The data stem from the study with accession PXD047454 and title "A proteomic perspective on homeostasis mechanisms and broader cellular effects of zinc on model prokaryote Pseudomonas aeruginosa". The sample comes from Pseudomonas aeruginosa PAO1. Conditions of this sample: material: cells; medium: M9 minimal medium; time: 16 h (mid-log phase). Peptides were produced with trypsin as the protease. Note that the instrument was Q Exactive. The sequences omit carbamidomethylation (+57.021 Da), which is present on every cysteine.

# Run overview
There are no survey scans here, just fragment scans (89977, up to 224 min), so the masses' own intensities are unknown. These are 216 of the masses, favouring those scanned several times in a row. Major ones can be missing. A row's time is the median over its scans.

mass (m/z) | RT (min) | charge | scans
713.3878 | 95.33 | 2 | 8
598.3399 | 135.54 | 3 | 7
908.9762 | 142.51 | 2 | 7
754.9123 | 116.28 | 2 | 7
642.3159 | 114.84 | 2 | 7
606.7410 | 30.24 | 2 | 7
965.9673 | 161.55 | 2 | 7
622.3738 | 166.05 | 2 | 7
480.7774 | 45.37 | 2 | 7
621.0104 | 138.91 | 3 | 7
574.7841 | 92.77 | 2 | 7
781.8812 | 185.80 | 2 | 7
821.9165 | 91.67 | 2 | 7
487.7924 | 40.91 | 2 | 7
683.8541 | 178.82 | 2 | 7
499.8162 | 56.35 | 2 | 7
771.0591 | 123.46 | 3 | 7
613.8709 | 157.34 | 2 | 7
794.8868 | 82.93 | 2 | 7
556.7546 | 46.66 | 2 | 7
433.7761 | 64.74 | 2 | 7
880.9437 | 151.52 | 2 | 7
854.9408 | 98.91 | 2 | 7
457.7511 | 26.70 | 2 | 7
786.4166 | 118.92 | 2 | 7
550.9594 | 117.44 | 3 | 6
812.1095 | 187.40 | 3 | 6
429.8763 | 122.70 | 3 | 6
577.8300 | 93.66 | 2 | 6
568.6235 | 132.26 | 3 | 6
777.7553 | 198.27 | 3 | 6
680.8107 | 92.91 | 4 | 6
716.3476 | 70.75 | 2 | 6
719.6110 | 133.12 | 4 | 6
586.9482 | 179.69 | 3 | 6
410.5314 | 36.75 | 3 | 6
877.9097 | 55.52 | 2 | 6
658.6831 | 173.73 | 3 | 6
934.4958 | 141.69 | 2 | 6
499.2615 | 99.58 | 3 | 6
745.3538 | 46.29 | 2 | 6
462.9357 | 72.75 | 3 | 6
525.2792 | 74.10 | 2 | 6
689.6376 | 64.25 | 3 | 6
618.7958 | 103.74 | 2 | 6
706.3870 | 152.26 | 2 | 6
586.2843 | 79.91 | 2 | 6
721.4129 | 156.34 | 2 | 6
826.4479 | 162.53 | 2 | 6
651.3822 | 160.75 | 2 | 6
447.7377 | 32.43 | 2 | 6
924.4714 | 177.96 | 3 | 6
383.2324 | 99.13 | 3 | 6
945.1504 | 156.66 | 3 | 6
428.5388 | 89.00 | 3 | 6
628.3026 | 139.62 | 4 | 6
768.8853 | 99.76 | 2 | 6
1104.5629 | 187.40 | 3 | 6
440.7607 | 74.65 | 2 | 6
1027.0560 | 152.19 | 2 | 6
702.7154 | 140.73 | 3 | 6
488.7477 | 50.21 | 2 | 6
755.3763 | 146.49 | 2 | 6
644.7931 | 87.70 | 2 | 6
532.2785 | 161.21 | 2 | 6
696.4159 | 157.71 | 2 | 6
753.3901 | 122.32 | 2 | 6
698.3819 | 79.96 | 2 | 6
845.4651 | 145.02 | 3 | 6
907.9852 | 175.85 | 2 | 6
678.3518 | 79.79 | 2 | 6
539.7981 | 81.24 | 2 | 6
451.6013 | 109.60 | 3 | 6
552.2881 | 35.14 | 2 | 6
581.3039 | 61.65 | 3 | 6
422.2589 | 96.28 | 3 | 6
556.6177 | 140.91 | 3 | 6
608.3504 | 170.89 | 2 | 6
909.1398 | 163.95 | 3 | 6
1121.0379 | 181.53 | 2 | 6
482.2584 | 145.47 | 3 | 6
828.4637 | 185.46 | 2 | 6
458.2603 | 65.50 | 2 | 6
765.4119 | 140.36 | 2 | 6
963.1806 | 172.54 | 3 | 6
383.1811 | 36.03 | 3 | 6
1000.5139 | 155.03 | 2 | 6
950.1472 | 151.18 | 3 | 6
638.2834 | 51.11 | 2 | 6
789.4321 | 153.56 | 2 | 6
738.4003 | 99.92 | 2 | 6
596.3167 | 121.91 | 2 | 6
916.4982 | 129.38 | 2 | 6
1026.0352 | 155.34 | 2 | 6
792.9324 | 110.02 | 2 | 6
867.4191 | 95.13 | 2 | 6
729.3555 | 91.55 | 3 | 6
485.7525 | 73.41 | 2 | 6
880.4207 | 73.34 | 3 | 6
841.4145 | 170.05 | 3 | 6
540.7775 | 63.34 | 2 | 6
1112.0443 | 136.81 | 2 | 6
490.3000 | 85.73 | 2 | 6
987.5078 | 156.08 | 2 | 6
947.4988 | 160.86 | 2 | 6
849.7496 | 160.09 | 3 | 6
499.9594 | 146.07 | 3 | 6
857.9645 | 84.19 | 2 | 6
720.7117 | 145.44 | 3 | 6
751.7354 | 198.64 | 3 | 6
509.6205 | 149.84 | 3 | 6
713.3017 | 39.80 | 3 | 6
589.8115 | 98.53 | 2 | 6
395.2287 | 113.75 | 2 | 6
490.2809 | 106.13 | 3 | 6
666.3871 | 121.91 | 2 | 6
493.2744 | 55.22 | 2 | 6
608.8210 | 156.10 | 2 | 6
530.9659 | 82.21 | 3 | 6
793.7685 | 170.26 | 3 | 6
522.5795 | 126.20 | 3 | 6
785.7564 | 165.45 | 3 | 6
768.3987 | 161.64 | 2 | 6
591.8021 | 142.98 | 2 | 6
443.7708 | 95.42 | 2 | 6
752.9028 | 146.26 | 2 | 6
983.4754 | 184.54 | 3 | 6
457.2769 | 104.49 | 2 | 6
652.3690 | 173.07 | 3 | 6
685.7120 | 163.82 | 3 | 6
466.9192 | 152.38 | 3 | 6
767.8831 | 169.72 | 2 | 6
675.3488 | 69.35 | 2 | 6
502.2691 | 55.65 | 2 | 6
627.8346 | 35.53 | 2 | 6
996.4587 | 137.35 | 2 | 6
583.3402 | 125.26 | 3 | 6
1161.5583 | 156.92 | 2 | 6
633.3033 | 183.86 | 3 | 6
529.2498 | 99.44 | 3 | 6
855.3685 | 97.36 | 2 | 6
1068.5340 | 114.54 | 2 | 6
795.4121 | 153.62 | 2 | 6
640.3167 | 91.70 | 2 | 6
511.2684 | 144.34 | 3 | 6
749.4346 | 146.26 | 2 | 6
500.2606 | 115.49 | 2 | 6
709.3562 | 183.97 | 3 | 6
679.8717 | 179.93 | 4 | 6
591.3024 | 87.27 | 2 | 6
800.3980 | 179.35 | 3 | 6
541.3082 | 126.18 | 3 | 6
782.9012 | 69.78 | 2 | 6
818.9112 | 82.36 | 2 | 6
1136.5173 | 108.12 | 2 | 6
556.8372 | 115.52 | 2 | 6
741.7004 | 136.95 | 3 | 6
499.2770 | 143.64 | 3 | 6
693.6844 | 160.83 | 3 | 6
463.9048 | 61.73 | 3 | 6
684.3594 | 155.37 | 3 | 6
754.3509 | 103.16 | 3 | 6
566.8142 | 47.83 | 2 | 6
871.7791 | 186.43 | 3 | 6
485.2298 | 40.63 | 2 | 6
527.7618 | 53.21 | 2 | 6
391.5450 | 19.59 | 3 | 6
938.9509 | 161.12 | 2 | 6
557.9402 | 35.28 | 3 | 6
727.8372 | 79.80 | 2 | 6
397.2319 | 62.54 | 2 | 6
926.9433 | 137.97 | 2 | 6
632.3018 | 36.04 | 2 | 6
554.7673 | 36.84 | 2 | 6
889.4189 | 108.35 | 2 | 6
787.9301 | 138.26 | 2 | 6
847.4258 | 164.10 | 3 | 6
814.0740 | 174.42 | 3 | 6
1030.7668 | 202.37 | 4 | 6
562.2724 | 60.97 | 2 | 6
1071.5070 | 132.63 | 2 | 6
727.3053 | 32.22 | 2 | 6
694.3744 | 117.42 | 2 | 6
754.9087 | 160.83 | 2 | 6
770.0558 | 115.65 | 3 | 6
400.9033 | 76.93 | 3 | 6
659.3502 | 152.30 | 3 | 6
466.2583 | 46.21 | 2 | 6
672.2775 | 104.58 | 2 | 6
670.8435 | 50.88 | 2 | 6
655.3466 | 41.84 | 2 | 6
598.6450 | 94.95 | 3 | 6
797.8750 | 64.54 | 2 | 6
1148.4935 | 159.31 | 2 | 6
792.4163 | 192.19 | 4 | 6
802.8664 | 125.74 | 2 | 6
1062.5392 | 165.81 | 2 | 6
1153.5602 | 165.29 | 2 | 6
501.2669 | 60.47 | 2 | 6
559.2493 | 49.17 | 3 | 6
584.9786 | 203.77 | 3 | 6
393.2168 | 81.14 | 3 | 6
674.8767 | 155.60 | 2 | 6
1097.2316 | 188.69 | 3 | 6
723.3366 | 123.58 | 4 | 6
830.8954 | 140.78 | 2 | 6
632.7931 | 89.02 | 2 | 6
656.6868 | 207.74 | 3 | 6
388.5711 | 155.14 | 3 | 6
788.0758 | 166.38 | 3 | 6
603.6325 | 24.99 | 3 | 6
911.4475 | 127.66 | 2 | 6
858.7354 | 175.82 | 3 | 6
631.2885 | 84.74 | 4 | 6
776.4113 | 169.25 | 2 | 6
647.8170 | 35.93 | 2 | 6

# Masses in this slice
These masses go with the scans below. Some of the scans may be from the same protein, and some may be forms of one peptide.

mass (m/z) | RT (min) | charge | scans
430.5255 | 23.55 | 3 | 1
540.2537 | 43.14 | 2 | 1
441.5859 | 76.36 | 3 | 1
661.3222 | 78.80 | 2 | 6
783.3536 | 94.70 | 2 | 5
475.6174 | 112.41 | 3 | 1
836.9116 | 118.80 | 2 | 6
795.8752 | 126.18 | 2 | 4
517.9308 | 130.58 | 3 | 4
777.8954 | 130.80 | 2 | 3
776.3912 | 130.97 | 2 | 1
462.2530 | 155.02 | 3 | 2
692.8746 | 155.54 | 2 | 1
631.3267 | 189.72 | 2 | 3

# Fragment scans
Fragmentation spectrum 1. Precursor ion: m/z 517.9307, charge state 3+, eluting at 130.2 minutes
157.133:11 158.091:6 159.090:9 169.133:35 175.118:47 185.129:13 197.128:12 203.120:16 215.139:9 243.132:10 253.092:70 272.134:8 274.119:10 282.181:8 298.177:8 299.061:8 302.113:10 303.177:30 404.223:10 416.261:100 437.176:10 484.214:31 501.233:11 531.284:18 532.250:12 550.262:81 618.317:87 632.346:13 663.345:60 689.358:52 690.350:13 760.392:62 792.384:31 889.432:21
Marked peaks: y1 = 175.118, y3 = 303.177, y4 = 416.261, y5 = 531.284, y6 = 618.317, y7 = 689.358, y8 = 760.392, y9 = 889.432, b2 = 253.092, b4 = 437.176, b5 = 550.262, b6 = 663.345, b7 = 792.384, y1-NH3 = 158.091, b5-H2O = 532.250, int(LE-CO) = 215.139, int(LE) = 243.132, int(PSL) = 298.177
Candidates:
- HDPSLLEAASDLGAR	99%

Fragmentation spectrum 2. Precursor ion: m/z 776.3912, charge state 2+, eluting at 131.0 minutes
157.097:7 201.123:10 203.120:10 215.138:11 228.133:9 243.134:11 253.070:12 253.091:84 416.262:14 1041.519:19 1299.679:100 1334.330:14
Marked peaks: y4 = 416.262, y13 = 1299.679, b2 = 253.091, int(SL) = 201.123, int(LE-CO) = 215.138, int(LE) = 243.134
Candidates:
- HDPSLLEAASDLGAR	60%

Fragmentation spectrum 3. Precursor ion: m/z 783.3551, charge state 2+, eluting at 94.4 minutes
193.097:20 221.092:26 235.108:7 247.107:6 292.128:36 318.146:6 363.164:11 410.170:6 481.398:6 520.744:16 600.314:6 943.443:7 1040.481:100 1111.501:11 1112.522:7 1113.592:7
Marked peaks: y4 = 600.314, y9 = 1040.481, y9++ = 520.744, b2 = 221.092, b3 = 292.128, a2 = 193.097, int(YA) = 235.108
Candidates:
- GYAYAPGNGDVYYR	90%

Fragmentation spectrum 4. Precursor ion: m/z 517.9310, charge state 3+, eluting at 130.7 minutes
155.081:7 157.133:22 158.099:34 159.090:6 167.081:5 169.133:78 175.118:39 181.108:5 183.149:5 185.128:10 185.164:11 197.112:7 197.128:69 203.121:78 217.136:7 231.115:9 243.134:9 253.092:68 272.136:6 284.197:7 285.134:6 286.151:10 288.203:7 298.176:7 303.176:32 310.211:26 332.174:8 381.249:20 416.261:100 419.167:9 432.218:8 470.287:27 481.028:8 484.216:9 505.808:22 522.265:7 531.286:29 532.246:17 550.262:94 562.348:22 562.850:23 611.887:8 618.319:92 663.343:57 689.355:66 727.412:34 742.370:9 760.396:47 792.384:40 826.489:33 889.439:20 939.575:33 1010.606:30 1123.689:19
The same precursor as scan 1. Recurring here: that scan's y1, y3, y4, y5, y6, y7, y8 and y9.
Marked peaks: y1 = 175.118, y3 = 303.176, y4 = 416.261, y5 = 531.286, y6 = 618.319, y7 = 689.355, y8 = 760.396, y9 = 889.439, b2 = 253.092, b5 = 550.262, b6 = 663.343, b6++ = 332.174, b7 = 792.384, b8++ = 432.218, y3-NH3 = 286.151, b4-H2O = 419.167, b5-H2O = 532.246, a5 = 522.265, int(LE) = 243.134, int(PSL) = 298.176
Candidates:
- HDPSLLEAASDLGAR	99%
Probably mixed in: MVPVIALVGRPNVGK (3+, m/z 517.31): b2 = 231.115, y8 = 826.489, y9 = 939.575, y10 = 1010.606, y11 = 1123.689

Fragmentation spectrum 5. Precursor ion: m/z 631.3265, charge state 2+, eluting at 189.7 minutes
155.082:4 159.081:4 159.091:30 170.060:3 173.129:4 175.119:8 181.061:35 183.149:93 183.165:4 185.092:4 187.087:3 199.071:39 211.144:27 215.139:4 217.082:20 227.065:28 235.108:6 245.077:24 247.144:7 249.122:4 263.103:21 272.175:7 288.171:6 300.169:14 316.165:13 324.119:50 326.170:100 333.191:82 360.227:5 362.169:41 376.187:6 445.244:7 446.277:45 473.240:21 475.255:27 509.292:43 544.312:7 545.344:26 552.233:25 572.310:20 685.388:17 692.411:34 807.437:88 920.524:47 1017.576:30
Marked peaks: y2 = 333.191, y3 = 446.277, y4 = 545.344, y5 = 692.411, y6 = 807.437, y7 = 920.524, y8 = 1017.576, y8++ = 509.292, b2 = 245.077, y2-NH3 = 316.165, b2-H2O = 227.065, b3-H2O = 324.119, b5-H2O = 552.233, a2 = 217.082, int(PL-CO) = 183.149, int(PL) = 211.144, int(DF-CO) = 235.108, int(FV) = 247.144, int(DF) = 263.103, int(LW-CO) = 272.175, int(LW) = 300.169, int(DPL) = 326.170, int(FVL) = 360.227, int(DFV) = 362.169, int(LDF) = 376.187, int(PLDF) = 473.240, int(LDFV) = 475.255, int(PLDFV) = 572.310, int(PLDFVL) = 685.388, Imm-W = 159.091
Candidates:
- EDPLDFVLWK	99%

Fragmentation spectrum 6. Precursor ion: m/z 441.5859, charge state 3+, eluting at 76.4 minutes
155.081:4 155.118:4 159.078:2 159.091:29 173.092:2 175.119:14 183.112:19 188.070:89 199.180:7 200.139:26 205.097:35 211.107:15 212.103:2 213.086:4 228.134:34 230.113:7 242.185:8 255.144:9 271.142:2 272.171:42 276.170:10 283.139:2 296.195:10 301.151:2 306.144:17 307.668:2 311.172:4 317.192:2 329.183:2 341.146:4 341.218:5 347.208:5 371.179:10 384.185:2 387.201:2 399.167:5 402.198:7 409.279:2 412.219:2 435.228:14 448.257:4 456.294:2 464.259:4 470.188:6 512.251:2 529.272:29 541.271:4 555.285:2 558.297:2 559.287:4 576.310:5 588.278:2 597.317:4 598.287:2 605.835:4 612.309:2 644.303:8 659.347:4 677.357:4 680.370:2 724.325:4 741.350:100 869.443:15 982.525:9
Marked peaks: y1 = 175.119, y2 = 272.171, y4 = 529.272, y5 = 644.303, y6 = 741.350, y6++ = 371.179, y7 = 869.443, y7++ = 435.228, y8 = 982.525, b2 = 228.134, b3 = 341.218, y2-NH3 = 255.144, y3-NH3 = 384.185, y4-NH3 = 512.251, y6-NH3 = 724.325, b2-NH3 = 211.107, a2 = 200.139, int(PD) = 213.086, int(LK) = 242.185, int(PDQ) = 341.146, int(PDQE) = 470.188
Candidates:
- LNILKPDQEPR	99%

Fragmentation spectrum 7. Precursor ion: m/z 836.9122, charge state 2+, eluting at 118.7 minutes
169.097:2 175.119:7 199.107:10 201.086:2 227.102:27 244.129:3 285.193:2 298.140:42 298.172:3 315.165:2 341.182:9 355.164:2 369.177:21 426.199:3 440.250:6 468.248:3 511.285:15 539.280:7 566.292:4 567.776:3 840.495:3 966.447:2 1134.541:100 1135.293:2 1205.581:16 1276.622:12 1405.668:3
Marked peaks: y1 = 175.119, y4 = 566.292, y8 = 966.447, y10 = 1134.541, y10++ = 567.776, y11 = 1205.581, y12 = 1276.622, y13 = 1405.668, b5 = 468.248, b6 = 539.280, a5 = 440.250, a6 = 511.285, int(AP) = 169.097, int(PE-CO) = 199.107, int(EA) = 201.086, int(PE) = 227.102, int(PEA) = 298.140, int(PEAA) = 369.177
Candidates:
- GLPEAAPAEAAEYVER	90%

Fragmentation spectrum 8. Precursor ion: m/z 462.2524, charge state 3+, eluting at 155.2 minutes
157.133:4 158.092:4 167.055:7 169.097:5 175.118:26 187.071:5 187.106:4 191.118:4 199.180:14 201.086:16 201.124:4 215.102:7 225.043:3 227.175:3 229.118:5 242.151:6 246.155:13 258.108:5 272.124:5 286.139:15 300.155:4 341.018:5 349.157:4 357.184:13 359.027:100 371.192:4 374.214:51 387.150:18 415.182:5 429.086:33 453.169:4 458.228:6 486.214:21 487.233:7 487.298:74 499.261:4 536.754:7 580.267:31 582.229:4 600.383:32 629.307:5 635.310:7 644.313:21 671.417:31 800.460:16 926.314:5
Marked peaks: y1 = 175.118, y2 = 246.155, y3 = 374.214, y4 = 487.298, y5 = 600.383, y6 = 671.417, y7 = 800.460, b2 = 215.102, b3 = 286.139, b5 = 486.214, y1-NH3 = 158.092, a2 = 187.106, int(DA) = 187.071, int(LI-CO) = 199.180, int(AE) = 201.086, int(EV-CO) = 201.124, int(LI) = 227.175, int(EV) = 229.118, int(IQ) = 242.151, int(DAA) = 258.108, int(AAE) = 272.124, int(AEV) = 300.155, int(AAEV) = 371.192, int(DAAE) = 387.150
Candidates:
- VDAAEVEALIQAR	95%

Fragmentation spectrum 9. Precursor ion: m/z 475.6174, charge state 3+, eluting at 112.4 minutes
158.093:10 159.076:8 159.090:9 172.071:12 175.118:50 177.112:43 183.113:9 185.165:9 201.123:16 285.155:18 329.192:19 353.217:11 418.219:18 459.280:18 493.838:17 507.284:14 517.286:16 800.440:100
Marked peaks: y1 = 175.118, y3 = 329.192, y7 = 800.440, b3 = 285.155, y1-NH3 = 158.093, b7-NH3++ = 353.217, int(NG) = 172.071
Candidates:
- LNGIVKPNLFPGR	90%

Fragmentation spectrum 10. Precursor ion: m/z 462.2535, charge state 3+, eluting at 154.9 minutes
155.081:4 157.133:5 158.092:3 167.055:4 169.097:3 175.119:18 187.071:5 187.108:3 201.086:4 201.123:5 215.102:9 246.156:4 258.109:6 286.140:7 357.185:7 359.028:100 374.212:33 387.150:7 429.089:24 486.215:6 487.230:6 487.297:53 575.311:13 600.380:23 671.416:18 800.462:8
Same precursor as scan 8 and at about the same time. Shared peaks include scan 8's b5, y1, y2, y3, y4, y5, y6 and y7.
Marked peaks: y1 = 175.119, y2 = 246.156, y3 = 374.212, y4 = 487.297, y5 = 600.380, y6 = 671.416, y7 = 800.462, b2 = 215.102, b3 = 286.140, b5 = 486.215, y1-NH3 = 158.092, y3-NH3 = 357.185, a2 = 187.108, int(DA) = 187.071, int(AE) = 201.086, int(DAA) = 258.109, int(DAAE) = 387.150
Candidates:
- VDAAEVEALIQAR	95%

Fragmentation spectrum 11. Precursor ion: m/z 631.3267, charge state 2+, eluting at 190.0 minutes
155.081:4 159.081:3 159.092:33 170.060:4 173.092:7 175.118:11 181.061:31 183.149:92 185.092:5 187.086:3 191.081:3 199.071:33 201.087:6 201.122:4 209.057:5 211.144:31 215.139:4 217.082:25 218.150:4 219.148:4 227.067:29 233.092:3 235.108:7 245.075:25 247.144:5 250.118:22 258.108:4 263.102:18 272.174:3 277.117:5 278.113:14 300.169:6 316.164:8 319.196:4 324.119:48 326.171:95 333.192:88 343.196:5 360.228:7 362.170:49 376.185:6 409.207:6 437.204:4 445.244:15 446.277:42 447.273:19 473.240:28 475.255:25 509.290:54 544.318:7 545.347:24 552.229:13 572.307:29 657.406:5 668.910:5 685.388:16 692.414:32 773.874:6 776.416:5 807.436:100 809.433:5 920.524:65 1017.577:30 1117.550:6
The same precursor as scan 5 and at about the same time. Shared peaks include scan 5's y2, y3, y4, y5, y6, y7, y8 and y8++.
Marked peaks: y2 = 333.192, y3 = 446.277, y4 = 545.347, y5 = 692.414, y6 = 807.436, y7 = 920.524, y8 = 1017.577, y8++ = 509.290, b2 = 245.075, y2-NH3 = 316.164, b2-H2O = 227.067, b3-H2O = 324.119, b4-H2O = 437.204, b5-H2O = 552.229, a2 = 217.082, int(PL-CO) = 183.149, int(PL) = 211.144, int(FV-CO) = 219.148, int(DF-CO) = 235.108, int(FV) = 247.144, int(DF) = 263.102, int(LW-CO) = 272.174, int(LW) = 300.169, int(DPL) = 326.171, int(FVL) = 360.228, int(DFV) = 362.170, int(LDF) = 376.185, int(PLDF) = 473.240, int(LDFV) = 475.255, int(PLDFV) = 572.307, int(PLDFVL) = 685.388, Imm-W = 159.092
Candidates:
- EDPLDFVLWK	99%

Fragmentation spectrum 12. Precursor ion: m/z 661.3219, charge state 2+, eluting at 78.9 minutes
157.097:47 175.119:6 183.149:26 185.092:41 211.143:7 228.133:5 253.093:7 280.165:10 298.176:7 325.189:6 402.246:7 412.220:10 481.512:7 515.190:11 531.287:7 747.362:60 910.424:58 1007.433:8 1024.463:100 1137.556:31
Marked peaks: y1 = 175.119, y3 = 402.246, y4 = 531.287, y6 = 747.362, y7 = 910.424, y8 = 1024.463, y9 = 1137.556, b2 = 185.092, b3 = 298.176, b4 = 412.220, y8-NH3 = 1007.433, b3-H2O = 280.165, a2 = 157.097, int(PI-CO) = 183.149, int(PI) = 211.143, int(IN) = 228.133, int(PIN) = 325.189
Candidates:
- SPINYSEENLR	99%

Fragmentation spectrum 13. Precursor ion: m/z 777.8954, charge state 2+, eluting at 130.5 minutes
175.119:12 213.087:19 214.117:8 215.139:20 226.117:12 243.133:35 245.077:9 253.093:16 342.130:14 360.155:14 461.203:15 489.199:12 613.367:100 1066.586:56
Marked peaks: y1 = 175.119, y5 = 613.367, y9 = 1066.586, b3 = 360.155, b4 = 489.199, a4 = 461.203, int(PD) = 213.087, int(PQ) = 226.117, int(DE) = 245.077, int(PDE) = 342.130
Candidates:
- FPDEPQLDPIVER	90%

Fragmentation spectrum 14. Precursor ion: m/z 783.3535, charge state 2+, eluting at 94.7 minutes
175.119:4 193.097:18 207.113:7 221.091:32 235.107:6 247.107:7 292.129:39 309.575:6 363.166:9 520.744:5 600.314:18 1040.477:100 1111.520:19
The same precursor as scan 3 and at about the same time. Shared peaks include that scan's b2, b3, y4, y9 and y9++.
Marked peaks: y1 = 175.119, y4 = 600.314, y9 = 1040.477, y9++ = 520.744, y10 = 1111.520, b2 = 221.091, b3 = 292.129, a2 = 193.097, int(YA-CO) = 207.113, int(YA) = 235.107
Candidates:
- GYAYAPGNGDVYYR	90%

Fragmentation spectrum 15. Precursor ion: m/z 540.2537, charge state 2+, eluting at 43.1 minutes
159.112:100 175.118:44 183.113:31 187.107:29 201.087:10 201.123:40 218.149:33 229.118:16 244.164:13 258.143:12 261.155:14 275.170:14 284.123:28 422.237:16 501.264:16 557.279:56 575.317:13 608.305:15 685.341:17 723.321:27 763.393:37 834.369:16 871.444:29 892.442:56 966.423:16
Marked peaks: y2 = 275.170, y3 = 422.237, y5 = 608.305, y6 = 723.321, y8 = 966.423, b2 = 229.118, y2-NH3 = 258.143, y7-NH3 = 834.369, a2 = 201.123
Candidates:
- LDQDADFQK	99%

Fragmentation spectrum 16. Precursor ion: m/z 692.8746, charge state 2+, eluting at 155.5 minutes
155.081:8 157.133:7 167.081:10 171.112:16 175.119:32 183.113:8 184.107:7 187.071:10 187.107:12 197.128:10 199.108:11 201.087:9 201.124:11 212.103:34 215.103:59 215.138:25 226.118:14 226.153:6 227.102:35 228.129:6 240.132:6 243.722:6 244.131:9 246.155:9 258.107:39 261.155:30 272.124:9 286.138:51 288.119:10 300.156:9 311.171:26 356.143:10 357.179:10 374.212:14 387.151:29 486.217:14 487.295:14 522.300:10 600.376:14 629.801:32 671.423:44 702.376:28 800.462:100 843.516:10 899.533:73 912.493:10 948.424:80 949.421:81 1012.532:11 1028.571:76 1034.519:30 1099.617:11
The same neutral mass as scan 8, at another charge and at about the same time. Recurring here: scan 8's b5, y1, y2, y3, y4, y5, y6 and y7.
Marked peaks: y1 = 175.119, y2 = 246.155, y3 = 374.212, y4 = 487.295, y5 = 600.376, y6 = 671.423, y7 = 800.462, y8 = 899.533, y9 = 1028.571, y10 = 1099.617, b2 = 215.103, b3 = 286.138, b4 = 357.179, b5 = 486.217, a2 = 187.107, int(DA) = 187.071, int(AE) = 201.087, int(DAA) = 258.107, int(AAE) = 272.124, int(AEV) = 300.156, int(DAAE) = 387.151
Candidates:
- VDAAEVEALIQAR	98%

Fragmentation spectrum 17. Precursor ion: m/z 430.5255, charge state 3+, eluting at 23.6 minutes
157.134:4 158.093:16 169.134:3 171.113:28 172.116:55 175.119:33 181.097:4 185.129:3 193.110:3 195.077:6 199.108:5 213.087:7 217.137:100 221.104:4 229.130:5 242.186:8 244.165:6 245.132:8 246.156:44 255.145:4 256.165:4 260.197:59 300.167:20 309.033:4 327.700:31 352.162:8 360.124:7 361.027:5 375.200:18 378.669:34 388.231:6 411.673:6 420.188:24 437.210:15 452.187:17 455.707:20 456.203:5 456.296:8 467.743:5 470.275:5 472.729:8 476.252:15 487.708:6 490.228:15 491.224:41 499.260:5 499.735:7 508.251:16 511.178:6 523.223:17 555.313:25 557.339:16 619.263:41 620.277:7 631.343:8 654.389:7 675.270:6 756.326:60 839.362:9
Marked peaks: y1 = 175.119, y2 = 246.156, y3 = 375.200, y4 = 490.228, y5 = 619.263, y6 = 756.326, y6++ = 378.669, y7++ = 452.187, y8++ = 487.708, y9++ = 523.223, b2 = 245.132, y1-NH3 = 158.093, y2-NH3 = 229.130, y7-CH4SO = 839.362, y7-CH4SO++ = 420.188, y8-CH4SO++ = 455.707, y9-CH4SO++ = 491.224, a2 = 217.137, int(IA-CO) = 157.134, int(IA) = 185.129, int(IAA) = 256.165, int(HEDE) = 511.178
Candidates:
- MIAAM(ox)HEDEAR	99%

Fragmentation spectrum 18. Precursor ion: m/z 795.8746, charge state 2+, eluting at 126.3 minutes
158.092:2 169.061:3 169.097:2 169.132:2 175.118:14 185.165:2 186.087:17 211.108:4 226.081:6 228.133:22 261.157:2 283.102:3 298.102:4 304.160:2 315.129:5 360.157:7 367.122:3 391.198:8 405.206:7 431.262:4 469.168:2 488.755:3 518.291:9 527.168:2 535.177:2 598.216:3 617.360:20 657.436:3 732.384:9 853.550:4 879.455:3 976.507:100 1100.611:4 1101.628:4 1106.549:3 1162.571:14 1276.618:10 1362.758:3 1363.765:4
Marked peaks: y1 = 175.118, y2 = 304.160, y3 = 405.206, y4 = 518.291, y5 = 617.360, y6 = 732.384, y7 = 879.455, y8 = 976.507, y8++ = 488.755, y10 = 1162.571, y11 = 1276.618, b2 = 186.087, b3 = 315.129, b2-NH3 = 169.061, b3-NH3 = 298.102, b5-NH3 = 469.168, b6-NH3 = 598.216, a2 = 158.092, int(PFD) = 360.157
Candidates:
- ANENGEPFDVLTER	99%

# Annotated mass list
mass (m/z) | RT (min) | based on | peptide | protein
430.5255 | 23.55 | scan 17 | MIAAM(ox)HEDEAR | cysS
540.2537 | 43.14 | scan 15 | LDQDADFQK | DUF3298 domain-containing protein (Q9HUJ3)
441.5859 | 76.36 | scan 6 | LNILKPDQEPR | cysS
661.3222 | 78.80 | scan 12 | SPINYSEENLR | cysS
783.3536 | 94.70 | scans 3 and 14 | GYAYAPGNGDVYYR | cysS
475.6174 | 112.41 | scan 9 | LNGIVKPNLFPGR | DUF3298 domain-containing protein (Q9HUJ3)
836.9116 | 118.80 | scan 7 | GLPEAAPAEAAEYVER | cysS
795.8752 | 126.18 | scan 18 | ANENGEPFDVLTER | cysS
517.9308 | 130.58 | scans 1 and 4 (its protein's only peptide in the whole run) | HDPSLLEAASDLGAR | spuG (rests on one peptide)
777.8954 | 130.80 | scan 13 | FPDEPQLDPIVER | DUF3298 domain-containing protein (Q9HUJ3)
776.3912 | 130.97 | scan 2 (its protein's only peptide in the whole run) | HDPSLLEAASDLGAR (uncertain) | spuG, if the peptide is right (rests on one peptide)
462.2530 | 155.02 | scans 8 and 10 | VDAAEVEALIQAR | cysS
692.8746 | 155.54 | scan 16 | VDAAEVEALIQAR | cysS
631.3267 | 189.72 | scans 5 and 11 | EDPLDFVLWK | cysS

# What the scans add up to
- Scans 3, 5, 6, 7, 8, 10, 11, 12, 14, 16, 17 and 18: 8 peptides of Cysteine--tRNA ligase (cysS, Q9I2U7). These scans cover residues 78-113, 132-145, 176-185, 300-310, 325-340 and 409-421 of its 460 residues.
- Scans 9, 13 and 15: 3 peptides of DUF3298 domain-containing protein (PA4972, Q9HUJ3). These scans cover residues 60-72, 184-192 and 235-247 of its 248 residues.